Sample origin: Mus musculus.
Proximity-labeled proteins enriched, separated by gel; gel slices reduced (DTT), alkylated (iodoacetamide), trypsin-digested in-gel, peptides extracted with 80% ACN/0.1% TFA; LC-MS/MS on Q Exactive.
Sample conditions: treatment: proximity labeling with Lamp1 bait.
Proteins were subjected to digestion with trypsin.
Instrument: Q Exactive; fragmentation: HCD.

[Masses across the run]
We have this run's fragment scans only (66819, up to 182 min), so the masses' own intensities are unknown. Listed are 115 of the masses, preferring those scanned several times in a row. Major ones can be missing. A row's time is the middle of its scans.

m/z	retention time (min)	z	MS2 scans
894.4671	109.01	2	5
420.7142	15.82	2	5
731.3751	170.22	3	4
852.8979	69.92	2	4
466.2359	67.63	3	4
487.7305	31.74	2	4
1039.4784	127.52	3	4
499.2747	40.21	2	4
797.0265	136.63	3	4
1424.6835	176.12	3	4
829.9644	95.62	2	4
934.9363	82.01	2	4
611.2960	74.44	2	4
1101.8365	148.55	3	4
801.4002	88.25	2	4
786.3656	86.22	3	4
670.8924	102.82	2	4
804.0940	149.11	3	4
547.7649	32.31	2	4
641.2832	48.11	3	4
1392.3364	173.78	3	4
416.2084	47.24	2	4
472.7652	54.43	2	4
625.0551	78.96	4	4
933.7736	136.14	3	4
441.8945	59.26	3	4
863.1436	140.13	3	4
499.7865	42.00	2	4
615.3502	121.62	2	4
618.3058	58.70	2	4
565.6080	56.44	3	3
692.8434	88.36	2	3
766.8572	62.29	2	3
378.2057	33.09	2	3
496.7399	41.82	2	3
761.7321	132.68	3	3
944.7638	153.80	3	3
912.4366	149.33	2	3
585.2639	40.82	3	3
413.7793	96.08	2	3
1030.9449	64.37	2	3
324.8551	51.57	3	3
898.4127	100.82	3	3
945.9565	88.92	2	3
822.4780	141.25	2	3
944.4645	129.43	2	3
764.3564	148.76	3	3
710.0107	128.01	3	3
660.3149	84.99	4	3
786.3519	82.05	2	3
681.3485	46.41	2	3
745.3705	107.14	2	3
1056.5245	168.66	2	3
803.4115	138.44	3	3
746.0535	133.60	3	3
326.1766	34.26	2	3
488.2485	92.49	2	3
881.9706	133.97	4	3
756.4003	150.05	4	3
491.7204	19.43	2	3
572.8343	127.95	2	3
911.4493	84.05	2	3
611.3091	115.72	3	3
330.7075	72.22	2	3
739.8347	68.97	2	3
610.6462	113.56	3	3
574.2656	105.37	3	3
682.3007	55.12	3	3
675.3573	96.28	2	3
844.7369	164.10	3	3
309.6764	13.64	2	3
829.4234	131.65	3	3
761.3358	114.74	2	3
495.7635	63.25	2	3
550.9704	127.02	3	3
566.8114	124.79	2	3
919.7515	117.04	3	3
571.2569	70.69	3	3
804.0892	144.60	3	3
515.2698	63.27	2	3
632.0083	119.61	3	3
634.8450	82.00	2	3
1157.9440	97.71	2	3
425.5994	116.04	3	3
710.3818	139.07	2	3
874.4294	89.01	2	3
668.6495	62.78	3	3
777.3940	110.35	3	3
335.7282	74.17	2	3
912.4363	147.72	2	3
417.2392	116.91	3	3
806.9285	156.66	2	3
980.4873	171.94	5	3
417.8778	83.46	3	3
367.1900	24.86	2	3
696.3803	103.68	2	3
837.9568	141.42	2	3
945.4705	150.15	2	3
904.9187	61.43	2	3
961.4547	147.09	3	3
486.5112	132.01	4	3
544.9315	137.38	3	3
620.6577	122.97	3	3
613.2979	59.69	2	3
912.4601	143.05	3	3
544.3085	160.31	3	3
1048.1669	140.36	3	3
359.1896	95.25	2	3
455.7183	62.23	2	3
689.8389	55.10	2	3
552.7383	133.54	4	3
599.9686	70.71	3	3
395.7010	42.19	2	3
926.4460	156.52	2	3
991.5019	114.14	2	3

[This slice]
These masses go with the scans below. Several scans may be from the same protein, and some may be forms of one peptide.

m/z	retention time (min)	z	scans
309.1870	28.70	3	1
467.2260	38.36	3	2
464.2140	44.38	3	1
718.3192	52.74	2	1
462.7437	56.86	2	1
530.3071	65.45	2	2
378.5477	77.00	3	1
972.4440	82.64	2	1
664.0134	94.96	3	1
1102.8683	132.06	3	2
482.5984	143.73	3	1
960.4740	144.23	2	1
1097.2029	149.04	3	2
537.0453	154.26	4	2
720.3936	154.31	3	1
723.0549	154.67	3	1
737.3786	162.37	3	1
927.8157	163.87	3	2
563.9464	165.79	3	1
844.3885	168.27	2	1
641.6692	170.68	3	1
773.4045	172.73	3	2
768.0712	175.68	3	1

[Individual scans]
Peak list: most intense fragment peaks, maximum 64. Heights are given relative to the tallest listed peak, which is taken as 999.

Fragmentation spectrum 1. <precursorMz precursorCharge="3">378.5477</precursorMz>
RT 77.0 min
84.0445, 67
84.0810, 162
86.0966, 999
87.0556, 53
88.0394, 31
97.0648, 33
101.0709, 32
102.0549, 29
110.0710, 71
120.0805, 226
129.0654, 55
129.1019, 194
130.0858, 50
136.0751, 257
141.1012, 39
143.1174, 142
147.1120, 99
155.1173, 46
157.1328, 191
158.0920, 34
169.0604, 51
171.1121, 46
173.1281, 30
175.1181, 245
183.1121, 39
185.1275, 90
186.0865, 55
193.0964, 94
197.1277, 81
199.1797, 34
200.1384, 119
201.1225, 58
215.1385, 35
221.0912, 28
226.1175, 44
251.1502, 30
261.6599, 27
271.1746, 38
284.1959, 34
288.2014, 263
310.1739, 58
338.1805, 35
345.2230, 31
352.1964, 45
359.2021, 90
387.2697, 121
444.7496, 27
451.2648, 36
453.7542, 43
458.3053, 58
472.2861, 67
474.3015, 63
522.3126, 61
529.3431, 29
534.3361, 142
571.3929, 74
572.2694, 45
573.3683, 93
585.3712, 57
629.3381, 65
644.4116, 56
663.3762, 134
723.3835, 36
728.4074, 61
Annotated peaks:
| m/z | ion |
|---|---|
| 175.12 | y(1) +R |
| 288.20 | y(2) +I |
| 387.27 | y(3) +V |
| 534.34 | y(4) +F |
| 663.38 | y(5) +E |
| 453.75 | y(7)++ +DK |
| 158.09 | y(1)-NH3 |
| 271.17 | y(2)-NH3 |
| 444.75 | y(7)-H2O++ |
| 87.06 | a(1) |
| 200.14 | a(2) |
| 84.04 | imm. E-H2O |
| 84.08 | imm. K-NH3 |
| 86.10 | imm. L/I |
| 88.04 | imm. D |
| 102.05 | imm. E |
| 120.08 | imm. F |
Proposed peptide: NIDKEFVIR (high)

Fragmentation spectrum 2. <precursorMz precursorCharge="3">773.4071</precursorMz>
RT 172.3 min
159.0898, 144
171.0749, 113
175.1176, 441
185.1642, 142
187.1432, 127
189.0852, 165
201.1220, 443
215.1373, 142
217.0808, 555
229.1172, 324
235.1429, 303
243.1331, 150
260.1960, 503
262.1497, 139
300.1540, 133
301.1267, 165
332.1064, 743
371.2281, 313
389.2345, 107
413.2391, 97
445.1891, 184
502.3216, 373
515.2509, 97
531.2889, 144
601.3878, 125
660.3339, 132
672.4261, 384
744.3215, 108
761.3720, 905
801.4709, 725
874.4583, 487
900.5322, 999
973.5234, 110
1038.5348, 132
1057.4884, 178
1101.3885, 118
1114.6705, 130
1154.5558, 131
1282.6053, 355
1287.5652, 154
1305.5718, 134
Annotated peaks:
| m/z | ion |
|---|---|
| 260.20 | y(2) +LK |
| 389.23 | y(3) +E |
| 502.32 | y(4) +L |
| 601.39 | y(5) +V |
| 672.43 | y(6) +A |
| 801.47 | y(7) +E |
| 900.53 | y(8) +V |
| 1114.67 | y(10) +TL |
| 217.08 | b(2) +TD |
| 332.11 | b(3) +D |
| 445.19 | b(4) +L |
| 1057.49 | b(9) |
| 1305.57 | b(11) +M(ox)T |
| 371.23 | y(3)-H2O |
| 1287.57 | b(11)-H2O |
| 189.09 | a(2) |
| 187.14 | int(TL-CO) |
| 201.12 | int(DL-CO) |
| 215.14 | int(TL) |
| 229.12 | int(DL) |
| 243.13 | int(LE) |
| 300.15 | int(VEA) |
| 301.13 | int(YH) |
| 413.24 | int(LVEA) |
Proposed peptide: TDDLVYHNVM(ox)TLVEAVLELK (fairly high)

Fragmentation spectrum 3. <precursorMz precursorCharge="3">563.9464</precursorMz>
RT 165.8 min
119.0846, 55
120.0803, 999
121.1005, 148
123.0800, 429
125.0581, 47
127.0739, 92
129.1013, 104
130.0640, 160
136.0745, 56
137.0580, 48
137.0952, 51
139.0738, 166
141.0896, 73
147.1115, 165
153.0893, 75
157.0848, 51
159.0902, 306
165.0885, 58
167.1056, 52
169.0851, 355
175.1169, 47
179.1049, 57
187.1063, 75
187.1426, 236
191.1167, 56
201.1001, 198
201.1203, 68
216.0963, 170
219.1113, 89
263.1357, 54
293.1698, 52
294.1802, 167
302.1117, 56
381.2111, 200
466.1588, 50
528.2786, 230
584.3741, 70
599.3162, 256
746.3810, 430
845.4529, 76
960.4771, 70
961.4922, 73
Annotated peaks:
| m/z | ion |
|---|---|
| 147.11 | y(1) +K |
| 294.18 | y(2) +F |
| 381.21 | y(3) +S |
| 528.28 | y(4) +F |
| 599.32 | y(5) +A |
| 746.38 | y(6) +F |
| 845.45 | y(7) +V |
| 960.48 | y(8) +D |
| 216.10 | b(3) +GAS |
| 129.10 | y(1)-H2O |
| 191.12 | int(FA-CO) |
| 201.12 | int(SL) |
| 219.11 | int(FA) |
| 302.11 | int(WD) |
| 120.08 | imm. F |
| 159.09 | imm. W |
Proposed peptide: GASQSLWDVFAFSFK (high)

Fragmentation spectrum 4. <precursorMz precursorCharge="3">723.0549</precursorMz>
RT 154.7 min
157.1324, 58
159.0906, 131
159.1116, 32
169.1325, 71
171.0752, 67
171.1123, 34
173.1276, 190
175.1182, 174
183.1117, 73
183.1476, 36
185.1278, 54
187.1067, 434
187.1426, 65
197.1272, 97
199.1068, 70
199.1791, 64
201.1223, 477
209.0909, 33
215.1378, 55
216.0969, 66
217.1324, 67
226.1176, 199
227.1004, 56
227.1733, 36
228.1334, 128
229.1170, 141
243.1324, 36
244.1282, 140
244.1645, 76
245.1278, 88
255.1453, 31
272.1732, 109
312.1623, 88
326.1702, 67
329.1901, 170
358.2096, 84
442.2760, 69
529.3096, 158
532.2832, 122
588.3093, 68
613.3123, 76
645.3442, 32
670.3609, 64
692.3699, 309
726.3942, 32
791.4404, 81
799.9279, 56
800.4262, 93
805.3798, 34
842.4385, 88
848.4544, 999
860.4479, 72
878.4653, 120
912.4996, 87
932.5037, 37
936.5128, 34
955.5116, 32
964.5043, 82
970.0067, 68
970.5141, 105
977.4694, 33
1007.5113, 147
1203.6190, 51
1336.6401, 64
Annotated peaks: none made
Proposed peptide: no reliable match

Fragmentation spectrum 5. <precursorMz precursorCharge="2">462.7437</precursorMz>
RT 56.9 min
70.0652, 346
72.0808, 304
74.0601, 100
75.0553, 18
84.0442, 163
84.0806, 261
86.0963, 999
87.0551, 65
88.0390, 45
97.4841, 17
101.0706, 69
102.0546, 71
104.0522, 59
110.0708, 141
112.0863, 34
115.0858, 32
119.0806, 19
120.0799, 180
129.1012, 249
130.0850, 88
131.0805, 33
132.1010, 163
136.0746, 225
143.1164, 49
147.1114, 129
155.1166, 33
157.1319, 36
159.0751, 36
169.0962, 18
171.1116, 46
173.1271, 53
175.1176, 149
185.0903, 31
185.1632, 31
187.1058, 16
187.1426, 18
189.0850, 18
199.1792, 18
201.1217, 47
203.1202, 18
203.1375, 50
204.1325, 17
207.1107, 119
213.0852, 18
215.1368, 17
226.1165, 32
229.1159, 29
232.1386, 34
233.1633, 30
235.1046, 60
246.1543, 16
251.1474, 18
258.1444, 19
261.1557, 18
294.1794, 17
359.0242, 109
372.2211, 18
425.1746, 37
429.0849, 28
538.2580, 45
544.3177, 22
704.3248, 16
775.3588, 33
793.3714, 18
Annotated peaks: none made
Proposed peptide: unassigned

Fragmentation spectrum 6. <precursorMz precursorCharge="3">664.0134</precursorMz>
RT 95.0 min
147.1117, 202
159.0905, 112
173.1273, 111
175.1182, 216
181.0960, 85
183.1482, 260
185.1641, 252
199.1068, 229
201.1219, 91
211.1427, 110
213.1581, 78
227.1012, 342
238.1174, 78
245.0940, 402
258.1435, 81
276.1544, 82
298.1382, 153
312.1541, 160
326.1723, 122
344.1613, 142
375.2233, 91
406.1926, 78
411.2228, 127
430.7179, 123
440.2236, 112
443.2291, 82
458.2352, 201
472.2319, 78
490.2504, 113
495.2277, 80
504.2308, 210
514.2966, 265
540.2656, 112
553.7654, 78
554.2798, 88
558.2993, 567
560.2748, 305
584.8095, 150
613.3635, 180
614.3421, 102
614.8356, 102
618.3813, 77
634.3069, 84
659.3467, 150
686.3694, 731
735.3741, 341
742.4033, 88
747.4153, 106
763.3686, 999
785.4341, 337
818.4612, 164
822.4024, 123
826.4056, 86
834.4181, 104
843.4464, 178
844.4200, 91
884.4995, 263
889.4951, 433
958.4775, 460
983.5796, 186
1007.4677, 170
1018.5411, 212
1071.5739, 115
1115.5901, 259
Annotated peaks:
| m/z | ion |
|---|---|
| 147.11 | y(1) +K |
| 276.15 | y(2) +E |
| 375.22 | y(3) +V |
| 490.25 | y(4) +D |
| 686.37 | y(6) +PV |
| 785.43 | y(7) +V |
| 884.50 | y(8) +V |
| 983.58 | y(9) +V |
| 614.34 | y(11)++ +PM(ox) |
| 440.22 | b(4) |
| 763.37 | b(7) +PPE |
| 430.72 | b(8)++ +P |
| 1007.47 | b(9) +M(ox) |
| 504.23 | b(9)++ |
| 553.77 | b(10)++ +V |
| 258.14 | y(2)-H2O |
| 472.23 | y(4)-H2O |
| 495.23 | b(9)-H2O++ |
| 735.37 | a(7) |
| 312.15 | int(PVD) |
| 344.16 | int(PM(ox)V) |
| 411.22 | int(VPVD) |
| 443.23 | int(PM(ox)VV) |
| 540.27 | int(PVDVE) |
Proposed peptide: RPEGPPEPM(ox)VVVPVDVEK (high)
Probably mixed in: LVPEAAEITASVK [z=2] - b(2) 213.16, y(6) 618.38, y(8) 818.46, y(9) 889.50, y(10) 1018.54, y(11) 1115.59

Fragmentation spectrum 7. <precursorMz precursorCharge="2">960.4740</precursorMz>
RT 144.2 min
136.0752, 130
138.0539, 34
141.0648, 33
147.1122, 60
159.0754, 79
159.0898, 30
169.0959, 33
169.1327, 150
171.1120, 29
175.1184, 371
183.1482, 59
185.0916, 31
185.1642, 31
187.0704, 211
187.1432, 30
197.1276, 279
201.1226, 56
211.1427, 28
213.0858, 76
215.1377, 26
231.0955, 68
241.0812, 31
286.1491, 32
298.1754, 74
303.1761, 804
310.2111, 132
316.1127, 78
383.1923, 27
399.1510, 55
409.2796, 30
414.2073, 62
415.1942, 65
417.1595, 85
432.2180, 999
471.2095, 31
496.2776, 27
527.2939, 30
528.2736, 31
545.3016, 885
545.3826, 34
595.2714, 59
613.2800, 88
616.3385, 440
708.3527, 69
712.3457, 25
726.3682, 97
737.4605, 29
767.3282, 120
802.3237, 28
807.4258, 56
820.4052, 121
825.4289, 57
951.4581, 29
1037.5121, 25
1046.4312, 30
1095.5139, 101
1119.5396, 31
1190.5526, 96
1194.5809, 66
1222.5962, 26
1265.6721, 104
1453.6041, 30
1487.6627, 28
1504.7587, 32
Annotated peaks:
| m/z | ion |
|---|---|
| 175.12 | y(1) +R |
| 303.18 | y(2) +Q |
| 432.22 | y(3) +E |
| 545.30 | y(4) +L |
| 616.34 | y(5) +A |
| 767.33 | y(6) +C(triox) |
| 951.46 | y(8) +AL |
| 1095.51 | y(10) +GS |
| 1194.58 | y(11) +V |
| 187.07 | b(2) +GE |
| 316.11 | b(3) +E |
| 417.16 | b(4) +T |
| 613.28 | b(6) +PV |
| 726.37 | b(7) +I |
| 825.43 | b(8) +V |
| 286.15 | y(2)-NH3 |
| 414.21 | y(3)-H2O |
| 415.19 | y(3)-NH3 |
| 527.29 | y(4)-H2O |
| 528.27 | y(4)-NH3 |
| 399.15 | b(4)-H2O |
| 595.27 | b(6)-H2O |
| 708.35 | b(7)-H2O |
| 807.43 | b(8)-H2O |
| 159.08 | a(2) |
| 169.13 | int(PV-CO) |
| 197.13 | int(PV) |
| 213.09 | int(ET-H2O) |
| 231.10 | int(ET) |
| 298.18 | int(TPV) |
| 310.21 | int(PVI) |
| 409.28 | int(PVIV) |
Proposed peptide: GEETPVIVGSALC(triox)ALEQR (fairly high)

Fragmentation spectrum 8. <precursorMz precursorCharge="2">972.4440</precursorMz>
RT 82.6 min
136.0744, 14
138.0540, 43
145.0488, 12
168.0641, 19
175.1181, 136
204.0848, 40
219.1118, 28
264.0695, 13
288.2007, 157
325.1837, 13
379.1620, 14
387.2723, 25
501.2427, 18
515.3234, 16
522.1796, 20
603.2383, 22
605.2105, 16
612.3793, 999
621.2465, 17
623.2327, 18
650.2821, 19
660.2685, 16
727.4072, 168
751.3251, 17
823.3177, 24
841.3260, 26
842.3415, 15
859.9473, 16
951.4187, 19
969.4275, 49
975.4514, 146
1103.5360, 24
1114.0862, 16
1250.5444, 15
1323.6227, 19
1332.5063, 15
Annotated peaks:
| m/z | ion |
|---|---|
| 175.12 | y(1) +R |
| 288.20 | y(2) +I |
| 387.27 | y(3) +V |
| 515.32 | y(4) +Q |
| 612.38 | y(5) +P |
| 727.41 | y(6) +D |
| 975.45 | y(8) +PC(triox) |
| 1103.54 | y(9) +K |
| 1323.62 | y(11) +GY |
| 219.11 | b(2) +FA |
| 621.25 | b(6) |
| 841.33 | b(8) +GY |
| 969.43 | b(9) +K |
| 1332.51 | b(12) +PC(triox)D |
| 603.24 | b(6)-H2O |
| 660.27 | b(7)-H2O |
| 823.32 | b(8)-H2O |
| 951.42 | b(9)-H2O |
| 325.18 | int(PQV) |
| 136.07 | imm. Y |
Proposed peptide: FATDGEGYKPC(triox)DPQVIR (fairly high)

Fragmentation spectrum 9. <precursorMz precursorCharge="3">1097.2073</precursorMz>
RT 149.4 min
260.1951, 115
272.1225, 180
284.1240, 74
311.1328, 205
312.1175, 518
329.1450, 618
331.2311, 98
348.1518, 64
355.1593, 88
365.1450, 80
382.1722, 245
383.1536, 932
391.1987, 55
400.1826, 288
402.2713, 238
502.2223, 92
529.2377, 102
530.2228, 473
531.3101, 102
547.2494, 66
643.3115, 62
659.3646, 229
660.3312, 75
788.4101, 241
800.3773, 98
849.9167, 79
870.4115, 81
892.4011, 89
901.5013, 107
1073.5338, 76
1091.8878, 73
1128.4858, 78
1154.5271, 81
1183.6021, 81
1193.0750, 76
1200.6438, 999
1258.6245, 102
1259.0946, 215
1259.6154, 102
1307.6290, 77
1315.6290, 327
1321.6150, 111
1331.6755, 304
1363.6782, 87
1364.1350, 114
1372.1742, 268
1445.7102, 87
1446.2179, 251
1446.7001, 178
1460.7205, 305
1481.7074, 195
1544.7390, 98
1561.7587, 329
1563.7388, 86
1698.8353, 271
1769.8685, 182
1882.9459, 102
Annotated peaks:
| m/z | ion |
|---|---|
| 260.20 | y(2) +IK |
| 331.23 | y(3) +A |
| 402.27 | y(4) +A |
| 531.31 | y(5) +E |
| 659.36 | y(7) +GA |
| 788.41 | y(8) +E |
| 901.50 | y(9) +L |
| 1200.64 | y(12) +PTT |
| 1331.68 | y(13) +M |
| 1460.72 | y(14) +E |
| 1561.76 | y(15) +T |
| 1698.84 | y(16) +H |
| 849.92 | y(16)++ |
| 1769.87 | y(17) +A |
| 1882.95 | y(18) +L |
| 1258.62 | y(23)++ |
| 1315.63 | y(24)++ +N |
| 1372.17 | y(25)++ +L |
| 1445.71 | y(26)++ +F |
| 329.15 | b(3) +QAE |
| 400.18 | b(4) +A |
| 547.25 | b(5) +F |
| 660.33 | b(6) +L |
| 1183.60 | y(12)-NH3 |
| 1544.74 | y(15)-NH3 |
| 1193.08 | y(22)-NH3++ |
| 1363.68 | y(25)-NH3++ |
| 311.13 | b(3)-H2O |
| 312.12 | b(3)-NH3 |
| 382.17 | b(4)-H2O |
| 383.15 | b(4)-NH3 |
| 529.24 | b(5)-H2O |
| 530.22 | b(5)-NH3 |
| 643.31 | b(6)-NH3 |
| 870.41 | b(8)-H2O |
| 1128.49 | b(10)-NH3 |
| 1563.74 | b(29)-NH3++ |
| 272.12 | int(AEA) |
| 348.15 | int(EAF) |
| 1446.22 | y(26)++ M+1 |
Proposed peptide: QAEAFLNNQEYVLAHTEMPTTLEGAEAAIK (high)

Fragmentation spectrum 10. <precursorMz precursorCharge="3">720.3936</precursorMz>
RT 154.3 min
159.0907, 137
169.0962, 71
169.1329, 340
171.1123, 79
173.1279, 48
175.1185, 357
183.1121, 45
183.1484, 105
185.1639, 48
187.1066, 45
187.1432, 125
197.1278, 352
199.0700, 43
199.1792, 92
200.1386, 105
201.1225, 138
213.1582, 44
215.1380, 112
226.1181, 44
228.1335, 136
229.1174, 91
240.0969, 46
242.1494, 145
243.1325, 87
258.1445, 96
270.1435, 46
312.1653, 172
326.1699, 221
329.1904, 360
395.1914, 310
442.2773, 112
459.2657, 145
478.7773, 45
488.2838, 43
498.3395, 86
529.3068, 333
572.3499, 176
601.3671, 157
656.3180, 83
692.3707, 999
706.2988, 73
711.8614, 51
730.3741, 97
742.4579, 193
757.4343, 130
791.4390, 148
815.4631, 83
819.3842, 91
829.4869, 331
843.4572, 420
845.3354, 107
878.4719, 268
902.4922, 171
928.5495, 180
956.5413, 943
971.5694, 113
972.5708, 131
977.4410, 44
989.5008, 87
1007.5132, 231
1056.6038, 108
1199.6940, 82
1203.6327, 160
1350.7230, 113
Annotated peaks: none made
Proposed peptide: no peptide assigned

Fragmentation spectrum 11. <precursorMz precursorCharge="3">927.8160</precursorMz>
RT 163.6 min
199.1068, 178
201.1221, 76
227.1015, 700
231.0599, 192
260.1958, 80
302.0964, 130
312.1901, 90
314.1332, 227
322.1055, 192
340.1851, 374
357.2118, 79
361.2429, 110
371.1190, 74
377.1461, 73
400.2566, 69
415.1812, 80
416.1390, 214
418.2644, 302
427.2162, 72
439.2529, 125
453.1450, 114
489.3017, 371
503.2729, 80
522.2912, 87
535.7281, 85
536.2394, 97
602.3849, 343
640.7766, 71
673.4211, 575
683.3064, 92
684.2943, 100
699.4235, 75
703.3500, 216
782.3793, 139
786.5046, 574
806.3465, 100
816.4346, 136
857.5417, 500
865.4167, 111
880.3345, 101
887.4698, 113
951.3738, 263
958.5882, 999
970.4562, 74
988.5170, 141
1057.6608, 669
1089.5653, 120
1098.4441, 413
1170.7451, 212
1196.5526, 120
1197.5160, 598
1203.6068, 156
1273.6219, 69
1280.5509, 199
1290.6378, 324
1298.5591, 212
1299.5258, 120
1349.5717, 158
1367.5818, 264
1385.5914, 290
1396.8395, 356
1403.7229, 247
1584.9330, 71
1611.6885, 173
Annotated peaks:
| m/z | ion |
|---|---|
| 260.20 | y(2) +LK |
| 361.24 | y(3) +T |
| 418.26 | y(4) +G |
| 489.30 | y(5) +A |
| 602.38 | y(6) +I |
| 673.42 | y(7) +A |
| 786.50 | y(8) +L |
| 857.54 | y(9) +A |
| 958.59 | y(10) +T |
| 1057.66 | y(11) +V |
| 1170.75 | y(12) +I |
| 1396.84 | y(14) +PE |
| 400.26 | y(4)-H2O |
| 201.12 | y(4)-NH3++ |
| 1280.55 | b(12)-NH3 |
| 640.78 | b(12)-NH3++ |
| 1367.58 | b(13)-NH3 |
| 684.29 | b(13)-NH3++ |
| 199.11 | int(PE-CO) |
| 227.10 | int(PE) |
| 314.13 | int(SPE) |
| 340.19 | int(PEI) |
| 357.21 | int(TALA) |
| 415.18 | int(TSPE) |
| 427.22 | int(SPEI) |
| 439.25 | int(PEIV) |
Proposed peptide: NDANPETHAFVTSPEIVTALAIAGTLK picked at isotope +1 (fairly high)

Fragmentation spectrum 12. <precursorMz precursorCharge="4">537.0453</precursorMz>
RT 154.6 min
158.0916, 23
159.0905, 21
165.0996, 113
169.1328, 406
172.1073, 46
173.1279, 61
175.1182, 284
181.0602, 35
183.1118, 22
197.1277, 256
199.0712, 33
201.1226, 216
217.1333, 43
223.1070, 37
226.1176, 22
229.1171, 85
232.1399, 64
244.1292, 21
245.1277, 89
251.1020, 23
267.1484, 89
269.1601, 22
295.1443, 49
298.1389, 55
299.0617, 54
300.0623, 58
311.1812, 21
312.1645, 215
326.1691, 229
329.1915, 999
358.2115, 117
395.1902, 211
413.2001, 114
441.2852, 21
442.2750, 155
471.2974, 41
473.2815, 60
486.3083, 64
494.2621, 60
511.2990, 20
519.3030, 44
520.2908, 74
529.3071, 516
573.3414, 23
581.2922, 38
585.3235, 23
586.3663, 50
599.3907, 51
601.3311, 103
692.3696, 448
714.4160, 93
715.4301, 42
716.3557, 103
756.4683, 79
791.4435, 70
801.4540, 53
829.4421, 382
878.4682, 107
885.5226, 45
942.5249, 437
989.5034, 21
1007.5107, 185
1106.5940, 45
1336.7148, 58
Annotated peaks:
| m/z | ion |
|---|---|
| 175.12 | y(1) +R |
| 232.14 | y(2) +G |
| 329.19 | y(3) +P |
| 165.10 | y(3)++ |
| 442.28 | y(4) +I |
| 529.31 | y(5) +S |
| 692.37 | y(6) +Y |
| 791.44 | y(7) +V |
| 878.47 | y(8) +S |
| 1007.51 | y(9) +E |
| 229.12 | b(2) +DL |
| 716.36 | b(6) |
| 829.44 | b(7) +L |
| 942.52 | b(8) +L |
| 520.29 | b(9)++ +P |
| 158.09 | y(1)-NH3 |
| 311.18 | y(3)-H2O |
| 312.16 | y(3)-NH3 |
| 511.30 | y(5)-H2O |
| 989.50 | y(9)-H2O |
| 1336.71 | b(12)-H2O |
| 201.12 | a(2) |
| 169.13 | int(PV-CO) |
| 197.13 | int(PV) |
| 217.13 | int(PF-CO) |
| 223.11 | int(YS-CO) |
| 244.13 | int(DK) |
| 245.13 | int(PF) |
| 251.10 | int(YS) |
| 326.17 | int(PVE) |
| 358.21 | int(PFL) |
| 413.20 | int(PVES) |
| 471.30 | int(PFLL) |
| 486.31 | int(KPFL) |
Proposed peptide: DLDKPFLLPVESVYSIPGR (high)

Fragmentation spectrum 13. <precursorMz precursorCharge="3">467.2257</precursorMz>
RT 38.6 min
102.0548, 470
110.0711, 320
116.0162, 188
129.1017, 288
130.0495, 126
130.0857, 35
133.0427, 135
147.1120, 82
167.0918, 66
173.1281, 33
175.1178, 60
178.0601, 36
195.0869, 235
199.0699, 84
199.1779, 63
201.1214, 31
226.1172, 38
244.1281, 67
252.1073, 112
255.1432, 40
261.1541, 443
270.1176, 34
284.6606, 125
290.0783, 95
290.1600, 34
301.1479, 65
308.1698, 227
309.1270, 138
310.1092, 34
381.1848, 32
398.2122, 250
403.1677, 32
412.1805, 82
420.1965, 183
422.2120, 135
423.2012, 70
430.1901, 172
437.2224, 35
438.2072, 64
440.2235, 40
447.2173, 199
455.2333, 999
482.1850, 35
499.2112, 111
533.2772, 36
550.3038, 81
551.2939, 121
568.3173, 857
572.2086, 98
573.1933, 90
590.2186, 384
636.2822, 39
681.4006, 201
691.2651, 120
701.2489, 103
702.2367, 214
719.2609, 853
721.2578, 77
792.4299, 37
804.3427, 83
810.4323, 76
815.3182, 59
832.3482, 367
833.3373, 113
Annotated peaks:
| m/z | ion |
|---|---|
| 147.11 | y(1) +K |
| 261.15 | y(2) +N |
| 398.21 | y(3) +H |
| 455.23 | y(4) +G |
| 568.32 | y(5) +L |
| 284.66 | y(5)++ |
| 681.40 | y(6) +L |
| 810.43 | y(7) +E |
| 636.28 | y(11)++ |
| 301.15 | b(3) +KGD |
| 430.19 | b(4) +E |
| 590.22 | b(5) +C(cam) |
| 719.26 | b(6) +E |
| 832.35 | b(7) +L |
| 129.10 | y(1)-H2O |
| 130.09 | y(1)-NH3 |
| 244.13 | y(2)-NH3 |
| 381.18 | y(3)-NH3 |
| 437.22 | y(4)-H2O |
| 438.21 | y(4)-NH3 |
| 551.29 | y(5)-NH3 |
| 792.43 | y(7)-H2O |
| 412.18 | b(4)-H2O |
| 572.21 | b(5)-H2O |
| 573.19 | b(5)-NH3 |
| 701.25 | b(6)-H2O |
| 702.24 | b(6)-NH3 |
| 815.32 | b(7)-NH3 |
| 691.27 | a(6) |
| 167.09 | int(GH-CO) |
| 195.09 | int(GH) |
| 252.11 | int(HN) |
| 290.08 | int(EC(cam)) |
| 308.17 | int(LGH) |
| 309.13 | int(GHN) |
| 422.21 | int(LGHN) |
| 102.05 | imm. E |
| 110.07 | imm. H |
| 133.04 | imm. C(cam) |
Proposed peptide: KGDEC(cam)ELLGHNK (high)

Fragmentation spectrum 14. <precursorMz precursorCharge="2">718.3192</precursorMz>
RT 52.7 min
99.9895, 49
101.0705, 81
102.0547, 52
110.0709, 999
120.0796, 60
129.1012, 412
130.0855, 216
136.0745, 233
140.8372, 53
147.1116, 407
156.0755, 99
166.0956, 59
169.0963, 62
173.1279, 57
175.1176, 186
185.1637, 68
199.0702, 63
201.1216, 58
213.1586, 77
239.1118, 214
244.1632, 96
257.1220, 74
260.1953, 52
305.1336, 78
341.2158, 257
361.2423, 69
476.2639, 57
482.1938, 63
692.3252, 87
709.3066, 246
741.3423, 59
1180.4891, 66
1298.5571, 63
Annotated peaks:
| m/z | ion |
|---|---|
| 147.11 | y(1) +K |
| 260.20 | y(2) +L |
| 361.24 | y(3) +T |
| 476.26 | y(4) +D |
| 1298.56 | y(11) |
| 239.11 | b(2) +HT |
| 482.19 | b(4) +QD |
| 129.10 | y(1)-H2O |
| 130.09 | y(1)-NH3 |
| 1180.49 | y(10)-NH3 |
| 709.31 | precursor-H2O++ |
| 101.07 | imm. Q |
| 110.07 | imm. H |
| 120.08 | imm. F |
Proposed peptide: HTQDFDTDDTLK (high)

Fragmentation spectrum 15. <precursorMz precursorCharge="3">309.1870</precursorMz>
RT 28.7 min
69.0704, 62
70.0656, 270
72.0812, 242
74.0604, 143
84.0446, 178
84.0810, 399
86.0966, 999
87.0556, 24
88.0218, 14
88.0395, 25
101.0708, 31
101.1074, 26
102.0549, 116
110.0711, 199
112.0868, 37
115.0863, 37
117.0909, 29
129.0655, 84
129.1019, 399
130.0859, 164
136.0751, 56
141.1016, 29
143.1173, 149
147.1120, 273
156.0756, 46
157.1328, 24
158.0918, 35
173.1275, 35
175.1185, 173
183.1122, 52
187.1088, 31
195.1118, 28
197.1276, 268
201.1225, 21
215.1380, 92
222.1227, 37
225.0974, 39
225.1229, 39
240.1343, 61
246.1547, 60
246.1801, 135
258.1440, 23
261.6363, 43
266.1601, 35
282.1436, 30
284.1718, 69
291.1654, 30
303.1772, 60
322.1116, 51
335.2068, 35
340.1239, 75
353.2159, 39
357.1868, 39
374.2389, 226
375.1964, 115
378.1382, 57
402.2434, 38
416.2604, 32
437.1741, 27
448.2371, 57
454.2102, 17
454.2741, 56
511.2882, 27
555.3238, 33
Annotated peaks:
| m/z | ion |
|---|---|
| 147.11 | y(1) +K |
| 74.06 | y(1)++ |
| 284.17 | y(2) +H |
| 454.27 | y(4) +GL |
| 555.32 | y(5) +T |
| 258.14 | b(2) +EK |
| 129.10 | y(1)-H2O |
| 130.09 | y(1)-NH3 |
| 266.16 | y(2)-H2O |
| 240.13 | b(2)-H2O |
| 353.22 | b(3)-H2O |
| 511.29 | b(5)-H2O |
| 102.05 | a(1) |
| 84.04 | imm. E-H2O |
| 84.08 | imm. K-NH3 |
| 86.10 | imm. L/I |
| 101.11 | imm. K |
| 110.07 | imm. H |
Proposed peptide: EKLTGLHK (high)

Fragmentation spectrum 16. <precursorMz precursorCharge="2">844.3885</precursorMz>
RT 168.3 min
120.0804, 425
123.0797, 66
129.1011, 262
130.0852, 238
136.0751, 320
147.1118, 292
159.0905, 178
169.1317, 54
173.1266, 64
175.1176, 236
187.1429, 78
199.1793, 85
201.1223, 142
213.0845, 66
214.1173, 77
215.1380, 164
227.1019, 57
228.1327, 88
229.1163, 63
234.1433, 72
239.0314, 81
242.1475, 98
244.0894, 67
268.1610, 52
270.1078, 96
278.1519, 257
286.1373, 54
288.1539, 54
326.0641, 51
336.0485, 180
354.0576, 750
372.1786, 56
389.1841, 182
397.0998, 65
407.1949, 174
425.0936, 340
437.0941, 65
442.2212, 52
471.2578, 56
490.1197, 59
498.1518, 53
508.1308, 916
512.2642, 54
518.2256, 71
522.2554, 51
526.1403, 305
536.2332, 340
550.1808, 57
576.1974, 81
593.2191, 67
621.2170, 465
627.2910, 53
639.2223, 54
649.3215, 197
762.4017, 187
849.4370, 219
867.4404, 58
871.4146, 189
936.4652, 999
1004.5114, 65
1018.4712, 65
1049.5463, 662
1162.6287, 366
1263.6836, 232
Annotated peaks:
| m/z | ion |
|---|---|
| 147.11 | y(1) +K |
| 278.15 | y(2) +M |
| 407.19 | y(3) +E |
| 536.23 | y(4) +E |
| 649.32 | y(5) +L |
| 762.40 | y(6) +L |
| 849.44 | y(7) +S |
| 936.47 | y(8) +S |
| 1049.55 | y(9) +L |
| 1162.63 | y(10) +L |
| 1263.68 | y(11) +T |
| 239.03 | b(2) +C(triox)S |
| 354.06 | b(3) +D |
| 425.09 | b(4) +A |
| 526.14 | b(5) +T |
| 639.22 | b(6) +L |
| 129.10 | y(1)-H2O |
| 130.09 | y(1)-NH3 |
| 389.18 | y(3)-H2O |
| 518.23 | y(4)-H2O |
| 336.05 | b(3)-H2O |
| 508.13 | b(5)-H2O |
| 621.22 | b(6)-H2O |
| 326.06 | a(3) |
| 397.10 | a(4) |
| 173.13 | int(LS-CO) |
| 187.14 | int(TL-CO) |
| 201.12 | int(LS) |
| 215.14 | int(TL) |
| 288.15 | int(LSS) |
Proposed peptide: C(triox)SDATLLSSLLEEMK (fairly high)

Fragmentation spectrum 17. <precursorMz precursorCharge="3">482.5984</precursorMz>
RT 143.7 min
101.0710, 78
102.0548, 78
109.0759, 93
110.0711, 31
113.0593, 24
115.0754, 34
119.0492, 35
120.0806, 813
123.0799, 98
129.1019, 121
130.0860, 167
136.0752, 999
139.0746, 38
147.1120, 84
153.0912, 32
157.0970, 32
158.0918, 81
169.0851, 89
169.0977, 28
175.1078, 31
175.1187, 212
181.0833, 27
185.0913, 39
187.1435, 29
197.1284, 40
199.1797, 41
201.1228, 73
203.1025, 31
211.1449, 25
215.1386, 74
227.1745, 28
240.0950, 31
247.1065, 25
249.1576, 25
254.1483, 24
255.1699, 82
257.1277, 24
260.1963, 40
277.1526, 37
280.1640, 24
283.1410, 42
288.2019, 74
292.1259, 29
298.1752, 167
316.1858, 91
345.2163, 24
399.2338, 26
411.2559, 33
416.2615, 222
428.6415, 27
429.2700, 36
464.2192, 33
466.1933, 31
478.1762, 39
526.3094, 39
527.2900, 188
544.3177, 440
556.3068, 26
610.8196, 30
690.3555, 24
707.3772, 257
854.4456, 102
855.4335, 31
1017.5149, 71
Annotated peaks:
| m/z | ion |
|---|---|
| 175.12 | y(1) +R |
| 288.20 | y(2) +L |
| 416.26 | y(3) +Q |
| 544.32 | y(4) +Q |
| 707.38 | y(5) +Y |
| 854.45 | y(6) +F |
| 1017.51 | y(7) +Y |
| 203.10 | b(2) +TT |
| 316.19 | b(3) +L |
| 429.27 | b(4) +L |
| 158.09 | y(1)-NH3 |
| 399.23 | y(3)-NH3 |
| 526.31 | y(4)-H2O |
| 527.29 | y(4)-NH3 |
| 690.36 | y(5)-NH3 |
| 185.09 | b(2)-H2O |
| 298.18 | b(3)-H2O |
| 411.26 | b(4)-H2O |
| 175.11 | a(2) |
| 187.14 | int(TL-CO) |
| 197.13 | int(TL-H2O) |
| 199.18 | int(LL-CO) |
| 215.14 | int(TL) |
| 227.17 | int(LL) |
| 249.16 | int(LY-CO) |
| 277.15 | int(LY) |
| 292.13 | int(YQ) |
| 101.07 | imm. Q |
| 120.08 | imm. F |
| 136.08 | imm. Y |
Proposed peptide: TTLLYFYQQLR (high)

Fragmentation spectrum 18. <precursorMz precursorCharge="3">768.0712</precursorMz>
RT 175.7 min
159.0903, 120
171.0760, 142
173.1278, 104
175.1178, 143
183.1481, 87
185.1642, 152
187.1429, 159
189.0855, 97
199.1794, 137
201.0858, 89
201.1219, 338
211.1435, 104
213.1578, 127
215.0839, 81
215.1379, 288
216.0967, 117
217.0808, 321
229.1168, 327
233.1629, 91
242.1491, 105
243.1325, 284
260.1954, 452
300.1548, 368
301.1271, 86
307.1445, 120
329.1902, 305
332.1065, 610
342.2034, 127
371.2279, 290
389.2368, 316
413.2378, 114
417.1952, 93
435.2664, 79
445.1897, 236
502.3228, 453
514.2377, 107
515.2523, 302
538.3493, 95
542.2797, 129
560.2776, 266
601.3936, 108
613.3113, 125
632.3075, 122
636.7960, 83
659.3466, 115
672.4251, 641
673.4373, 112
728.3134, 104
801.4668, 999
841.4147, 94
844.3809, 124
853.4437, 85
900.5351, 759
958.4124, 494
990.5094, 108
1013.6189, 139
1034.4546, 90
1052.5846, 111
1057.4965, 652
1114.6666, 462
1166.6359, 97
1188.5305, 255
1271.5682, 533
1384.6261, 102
Against scan 2, this peptide measures about 16.01 Da lighter. The peaks in common include that scan's y(2), y(3), y(4), y(5), y(6), y(7), y(8) and y(10).
Annotated peaks:
| m/z | ion |
|---|---|
| 260.20 | y(2) +LK |
| 389.24 | y(3) +E |
| 502.32 | y(4) +L |
| 601.39 | y(5) +V |
| 672.43 | y(6) +A |
| 801.47 | y(7) +E |
| 900.54 | y(8) +V |
| 1013.62 | y(9) +L |
| 1114.67 | y(10) +T |
| 217.08 | b(2) +TD |
| 332.11 | b(3) +D |
| 445.19 | b(4) +L |
| 844.38 | b(7) +VYH |
| 958.41 | b(8) +N |
| 1057.50 | b(9) +V |
| 1188.53 | b(10) +M |
| 371.23 | y(3)-H2O |
| 1271.57 | b(11)-H2O |
| 189.09 | a(2) |
| 417.20 | a(4) |
| 185.16 | int(LV-CO) |
| 187.14 | int(TL-CO) |
| 201.09 | int(EA) |
| 201.12 | int(DL-CO) |
| 213.16 | int(LV) |
| 215.14 | int(TL) |
| 229.12 | int(DL) |
| 243.13 | int(LE) |
| 300.15 | int(VEA) |
| 301.13 | int(YH) |
| 342.20 | int(LVE) |
| 413.24 | int(LVEA) |
| 514.24 | int(VYHN) |
Proposed peptide: TDDLVYHNVMTLVEAVLELK (high)

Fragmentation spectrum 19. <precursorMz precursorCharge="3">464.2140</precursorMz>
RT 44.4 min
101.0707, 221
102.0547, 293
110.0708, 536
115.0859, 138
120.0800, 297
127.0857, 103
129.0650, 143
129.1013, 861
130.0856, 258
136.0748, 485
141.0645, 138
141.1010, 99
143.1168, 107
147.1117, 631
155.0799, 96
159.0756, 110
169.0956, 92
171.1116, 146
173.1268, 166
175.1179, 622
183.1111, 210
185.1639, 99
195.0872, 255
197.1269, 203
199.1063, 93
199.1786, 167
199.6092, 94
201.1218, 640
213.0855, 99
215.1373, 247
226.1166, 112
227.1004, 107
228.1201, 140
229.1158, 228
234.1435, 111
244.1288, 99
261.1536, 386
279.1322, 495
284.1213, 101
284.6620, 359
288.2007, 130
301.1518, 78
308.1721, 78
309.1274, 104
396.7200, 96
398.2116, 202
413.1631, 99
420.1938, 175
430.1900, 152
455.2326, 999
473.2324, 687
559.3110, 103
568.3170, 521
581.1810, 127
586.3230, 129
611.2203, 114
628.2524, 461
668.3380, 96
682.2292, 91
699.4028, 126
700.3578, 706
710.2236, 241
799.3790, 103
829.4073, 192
Relative to scan 13, this peptide measures about 9.04 Da lighter. Recurring here: that scan's b(3), b(4), y(1), y(2), y(3), y(4), y(5) and y(5)++. Shifted by that mass: that scan's b(5) to 581.18, b(6) to 710.22.
Annotated peaks:
| m/z | ion |
|---|---|
| 147.11 | y(1) +K |
| 261.15 | y(2) +N |
| 398.21 | y(3) +H |
| 199.61 | y(3)++ |
| 455.23 | y(4) +G |
| 228.12 | y(4)++ |
| 568.32 | y(5) +L |
| 284.66 | y(5)++ |
| 301.15 | b(3) +KGD |
| 430.19 | b(4) +E |
| 581.18 | b(5) +C(triox) |
| 710.22 | b(6) +E |
| 129.10 | y(1)-H2O |
| 130.09 | y(1)-NH3 |
| 244.13 | y(2)-NH3 |
| 396.72 | y(7)-H2O++ |
| 169.10 | b(2)-NH3 |
| 284.12 | b(3)-NH3 |
| 413.16 | b(4)-NH3 |
| 682.23 | a(6) |
| 308.17 | int(LGH) |
| 309.13 | int(GHN) |
| 102.05 | imm. E |
| 110.07 | imm. H |
Proposed peptide: KGDEC(triox)ELLGHNK (fairly high)

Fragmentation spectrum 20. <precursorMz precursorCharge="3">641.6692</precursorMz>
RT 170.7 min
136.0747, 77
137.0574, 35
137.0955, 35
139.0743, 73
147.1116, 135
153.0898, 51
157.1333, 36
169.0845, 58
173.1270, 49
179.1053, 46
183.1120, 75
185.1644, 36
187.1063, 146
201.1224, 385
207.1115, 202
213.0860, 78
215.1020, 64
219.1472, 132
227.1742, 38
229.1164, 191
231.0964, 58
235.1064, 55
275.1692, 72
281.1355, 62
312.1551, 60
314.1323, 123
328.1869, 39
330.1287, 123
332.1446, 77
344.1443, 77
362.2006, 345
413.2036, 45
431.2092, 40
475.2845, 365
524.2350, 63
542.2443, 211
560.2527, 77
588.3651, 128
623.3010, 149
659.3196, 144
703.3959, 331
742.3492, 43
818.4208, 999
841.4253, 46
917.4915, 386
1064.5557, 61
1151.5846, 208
Annotated peaks:
| m/z | ion |
|---|---|
| 147.11 | y(1) +K |
| 275.17 | y(3) +GA |
| 362.20 | y(4) +S |
| 475.28 | y(5) +I |
| 588.37 | y(6) +I |
| 703.40 | y(7) +D |
| 818.42 | y(8) +D |
| 917.49 | y(9) +V |
| 1064.56 | y(10) +F |
| 1151.58 | y(11) +S |
| 229.12 | b(2) +VE |
| 560.25 | b(5) +TET |
| 659.32 | b(6) +V |
| 312.16 | b(3)-H2O |
| 542.24 | b(5)-H2O |
| 841.43 | b(8)-H2O |
| 201.12 | a(2) |
| 187.11 | int(VD-CO) |
| 207.11 | int(SF-CO) |
| 213.09 | int(ET-H2O) |
| 215.10 | int(VD) |
| 227.17 | int(II) |
| 231.10 | int(ET) |
| 235.11 | int(SF) |
| 314.13 | int(TET-H2O) |
| 330.13 | int(VDD) |
| 332.14 | int(TET) |
| 344.14 | int(DDI) |
| 431.21 | int(TETV) |
Proposed peptide: VETETVLSFVDDIISGAK (high)

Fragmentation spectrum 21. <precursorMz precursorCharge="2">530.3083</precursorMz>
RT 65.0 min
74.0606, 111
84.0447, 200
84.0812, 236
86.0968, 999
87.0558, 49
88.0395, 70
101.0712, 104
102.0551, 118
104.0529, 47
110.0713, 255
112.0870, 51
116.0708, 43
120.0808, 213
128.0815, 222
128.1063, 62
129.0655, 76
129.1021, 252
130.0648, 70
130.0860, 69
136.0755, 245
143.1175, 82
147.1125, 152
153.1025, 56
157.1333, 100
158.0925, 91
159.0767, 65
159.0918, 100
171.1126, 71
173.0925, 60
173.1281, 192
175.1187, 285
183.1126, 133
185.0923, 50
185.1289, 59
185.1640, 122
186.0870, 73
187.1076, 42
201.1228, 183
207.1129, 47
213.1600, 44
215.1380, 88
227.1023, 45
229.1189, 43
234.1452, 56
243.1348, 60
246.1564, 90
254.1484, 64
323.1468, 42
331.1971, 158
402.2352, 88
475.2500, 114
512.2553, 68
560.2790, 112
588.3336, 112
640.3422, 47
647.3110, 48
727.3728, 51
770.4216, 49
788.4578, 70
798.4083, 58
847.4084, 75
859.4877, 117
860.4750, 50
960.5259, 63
Annotated peaks:
| m/z | ion |
|---|---|
| 147.11 | y(1) +K |
| 234.15 | y(2) +S |
| 331.20 | y(3) +P |
| 475.25 | y(5) +GS |
| 588.33 | y(6) +L |
| 859.49 | y(9) +ASL |
| 960.53 | y(10) +T |
| 201.12 | b(2) +VT |
| 129.10 | y(1)-H2O |
| 130.09 | y(1)-NH3 |
| 183.11 | b(2)-H2O |
| 254.15 | b(3)-H2O |
| 173.13 | a(2) |
| 74.06 | imm. T |
| 84.08 | imm. K-NH3 |
| 86.10 | imm. L/I |
Proposed peptide: VTASLLGSPSK (high)

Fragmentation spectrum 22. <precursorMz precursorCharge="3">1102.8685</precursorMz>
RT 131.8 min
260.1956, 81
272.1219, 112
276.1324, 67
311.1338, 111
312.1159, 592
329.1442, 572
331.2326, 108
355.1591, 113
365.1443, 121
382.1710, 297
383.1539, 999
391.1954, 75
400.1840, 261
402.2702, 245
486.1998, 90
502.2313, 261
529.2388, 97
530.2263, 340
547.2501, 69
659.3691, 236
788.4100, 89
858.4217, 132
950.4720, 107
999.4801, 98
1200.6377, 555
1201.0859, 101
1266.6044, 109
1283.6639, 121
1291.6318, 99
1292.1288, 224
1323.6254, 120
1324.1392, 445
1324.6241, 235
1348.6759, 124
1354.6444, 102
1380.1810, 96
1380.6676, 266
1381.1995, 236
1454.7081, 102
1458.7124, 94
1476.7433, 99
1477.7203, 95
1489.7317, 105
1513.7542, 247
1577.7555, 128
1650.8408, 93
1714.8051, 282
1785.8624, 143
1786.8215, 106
Compared with scan 9, this peptide measures about 16.98 Da heavier. The peaks in common include that scan's b(4), b(5), y(2), y(3), y(4), y(7), y(8) and y(12). Shifted by that mass, divided by the ion's charge: scan 9's y(24)++ to 1324.14, y(25)++ to 1380.67.
Annotated peaks:
| m/z | ion |
|---|---|
| 260.20 | y(2) +IK |
| 331.23 | y(3) +A |
| 402.27 | y(4) +A |
| 659.37 | y(7) +GAE |
| 788.41 | y(8) +E |
| 1200.64 | y(12) |
| 1476.74 | y(14) +EM(ox) |
| 1577.76 | y(15) +T |
| 1714.81 | y(16) +H |
| 1785.86 | y(17) +A |
| 1266.60 | y(23)++ |
| 1324.14 | y(24)++ +N(deam) |
| 1380.67 | y(25)++ +L |
| 1489.73 | y(27)++ +AF |
| 329.14 | b(3) +QAE |
| 400.18 | b(4) +A |
| 547.25 | b(5) +F |
| 1324.62 | b(23)++ |
| 1458.71 | y(14)-H2O |
| 1201.09 | y(22)-NH3++ |
| 1292.13 | y(24)-CH4SO++ |
| 1348.68 | y(25)-CH4SO++ |
| 311.13 | b(3)-H2O |
| 312.12 | b(3)-NH3 |
| 382.17 | b(4)-H2O |
| 383.15 | b(4)-NH3 |
| 529.24 | b(5)-H2O |
| 530.23 | b(5)-NH3 |
| 272.12 | int(AEA) |
Proposed peptide: QAEAFLN(deam)NQEYVLAHTEM(ox)PTTLEGAEAAIK (low); QAEAFLNNQEYVLAHTEM(ox)PTTLEGAEAAIK picked at isotope +1 (very low); QAEAFLNN(deam)QEYVLAHTEM(ox)PTTLEGAEAAIK (very low); QAEAFLNNQ(deam)EYVLAHTEM(ox)PTTLEGAEAAIK (very low)

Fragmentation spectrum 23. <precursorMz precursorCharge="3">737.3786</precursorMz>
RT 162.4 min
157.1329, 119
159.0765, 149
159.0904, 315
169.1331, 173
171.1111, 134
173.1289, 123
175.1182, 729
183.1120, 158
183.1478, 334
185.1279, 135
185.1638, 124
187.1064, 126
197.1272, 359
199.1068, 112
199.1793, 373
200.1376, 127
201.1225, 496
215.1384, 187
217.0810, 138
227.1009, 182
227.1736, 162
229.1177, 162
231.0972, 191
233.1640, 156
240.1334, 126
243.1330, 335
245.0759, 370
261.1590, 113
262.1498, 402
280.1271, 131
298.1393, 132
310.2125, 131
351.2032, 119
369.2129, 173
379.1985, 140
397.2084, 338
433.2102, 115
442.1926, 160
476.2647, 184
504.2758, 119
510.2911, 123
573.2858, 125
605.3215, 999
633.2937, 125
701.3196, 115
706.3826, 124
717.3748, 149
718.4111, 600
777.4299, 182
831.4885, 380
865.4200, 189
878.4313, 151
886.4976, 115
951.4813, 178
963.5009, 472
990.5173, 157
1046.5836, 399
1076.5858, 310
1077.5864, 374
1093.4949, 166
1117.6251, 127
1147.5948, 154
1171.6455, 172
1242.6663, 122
Annotated peaks:
| m/z | ion |
|---|---|
| 175.12 | y(1) +R |
| 262.15 | y(2) +S |
| 504.28 | y(4) +LE |
| 605.32 | y(5) +T |
| 718.41 | y(6) +L |
| 831.49 | y(7) +L |
| 1046.58 | y(10) +GSA |
| 1117.63 | y(11) +A |
| 573.29 | b(6) |
| 1093.49 | b(10) |
| 442.19 | b(5)-H2O |
Proposed peptide: SGDTVLYDLEAGSALLTLESR (fairly high)

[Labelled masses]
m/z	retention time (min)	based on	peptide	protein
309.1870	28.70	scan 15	EKLTGLHK	Sptbn1
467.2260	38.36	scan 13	KGDEC(cam)ELLGHNK	Tufm
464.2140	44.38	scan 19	KGDEC(triox)ELLGHNK	Tufm
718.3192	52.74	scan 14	HTQDFDTDDTLK	Rasgrf1
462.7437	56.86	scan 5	unlabelled	-
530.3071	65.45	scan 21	VTASLLGSPSK	Cdc42bpb
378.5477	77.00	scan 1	NIDKEFVIR	Rasgrf1
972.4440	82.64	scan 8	FATDGEGYKPC(triox)DPQVIR	Sptbn1
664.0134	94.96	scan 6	RPEGPPEPM(ox)VVVPVDVEK	Ptk2b
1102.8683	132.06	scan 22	QAEAFLN(deam)NQEYVLAHTEM(ox)PTTLEGAEAAIK (modification uncertain)	Sptbn1
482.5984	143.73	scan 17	TTLLYFYQQLR	Ptk2b
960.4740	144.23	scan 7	GEETPVIVGSALC(triox)ALEQR	Tufm
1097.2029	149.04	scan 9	QAEAFLNNQEYVLAHTEMPTTLEGAEAAIK	Sptbn1
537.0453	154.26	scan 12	DLDKPFLLPVESVYSIPGR	Tufm
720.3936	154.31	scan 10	unlabelled	-
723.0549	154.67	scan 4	unlabelled	-
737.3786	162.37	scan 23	SGDTVLYDLEAGSALLTLESR	Strn4
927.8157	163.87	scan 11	NDANPETHAFVTSPEIVTALAIAGTLK picked at isotope +1	Aco2
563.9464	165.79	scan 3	GASQSLWDVFAFSFK	Cntnap1
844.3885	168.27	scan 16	C(triox)SDATLLSSLLEEMK	Ap3d1
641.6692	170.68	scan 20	VETETVLSFVDDIISGAK	Astn1
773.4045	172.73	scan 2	TDDLVYHNVM(ox)TLVEAVLELK	Ptk2b
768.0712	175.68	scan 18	TDDLVYHNVMTLVEAVLELK	Ptk2b

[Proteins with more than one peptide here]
- Scans 1 and 14: 2 peptides of Ras-specific guanine nucleotide-releasing factor 1 (Rasgrf1, P27671). These scans cover residues 928-936 and 954-965 of its 1262 residues.
- Scans 2, 6, 17 and 18: 3 peptides of Protein-tyrosine kinase 2-beta (Ptk2b, Q9QVP9). These scans cover residues 18-35, 149-159 and 876-895 of its 1009 residues.
- Scans 7, 12, 13 and 19: 3 peptides of Elongation factor Tu, mitochondrial (Tufm, Q8BFR5). These scans cover residues 210-227, 253-271 and 286-297 of its 452 residues.
- Scans 8, 9, 15 and 22: 3 peptides of Spectrin beta chain, non-erythrocytic 1 (Sptbn1, Q62261). These scans cover residues 594-610, 1180-1209 and 1353-1360 of its 2363 residues.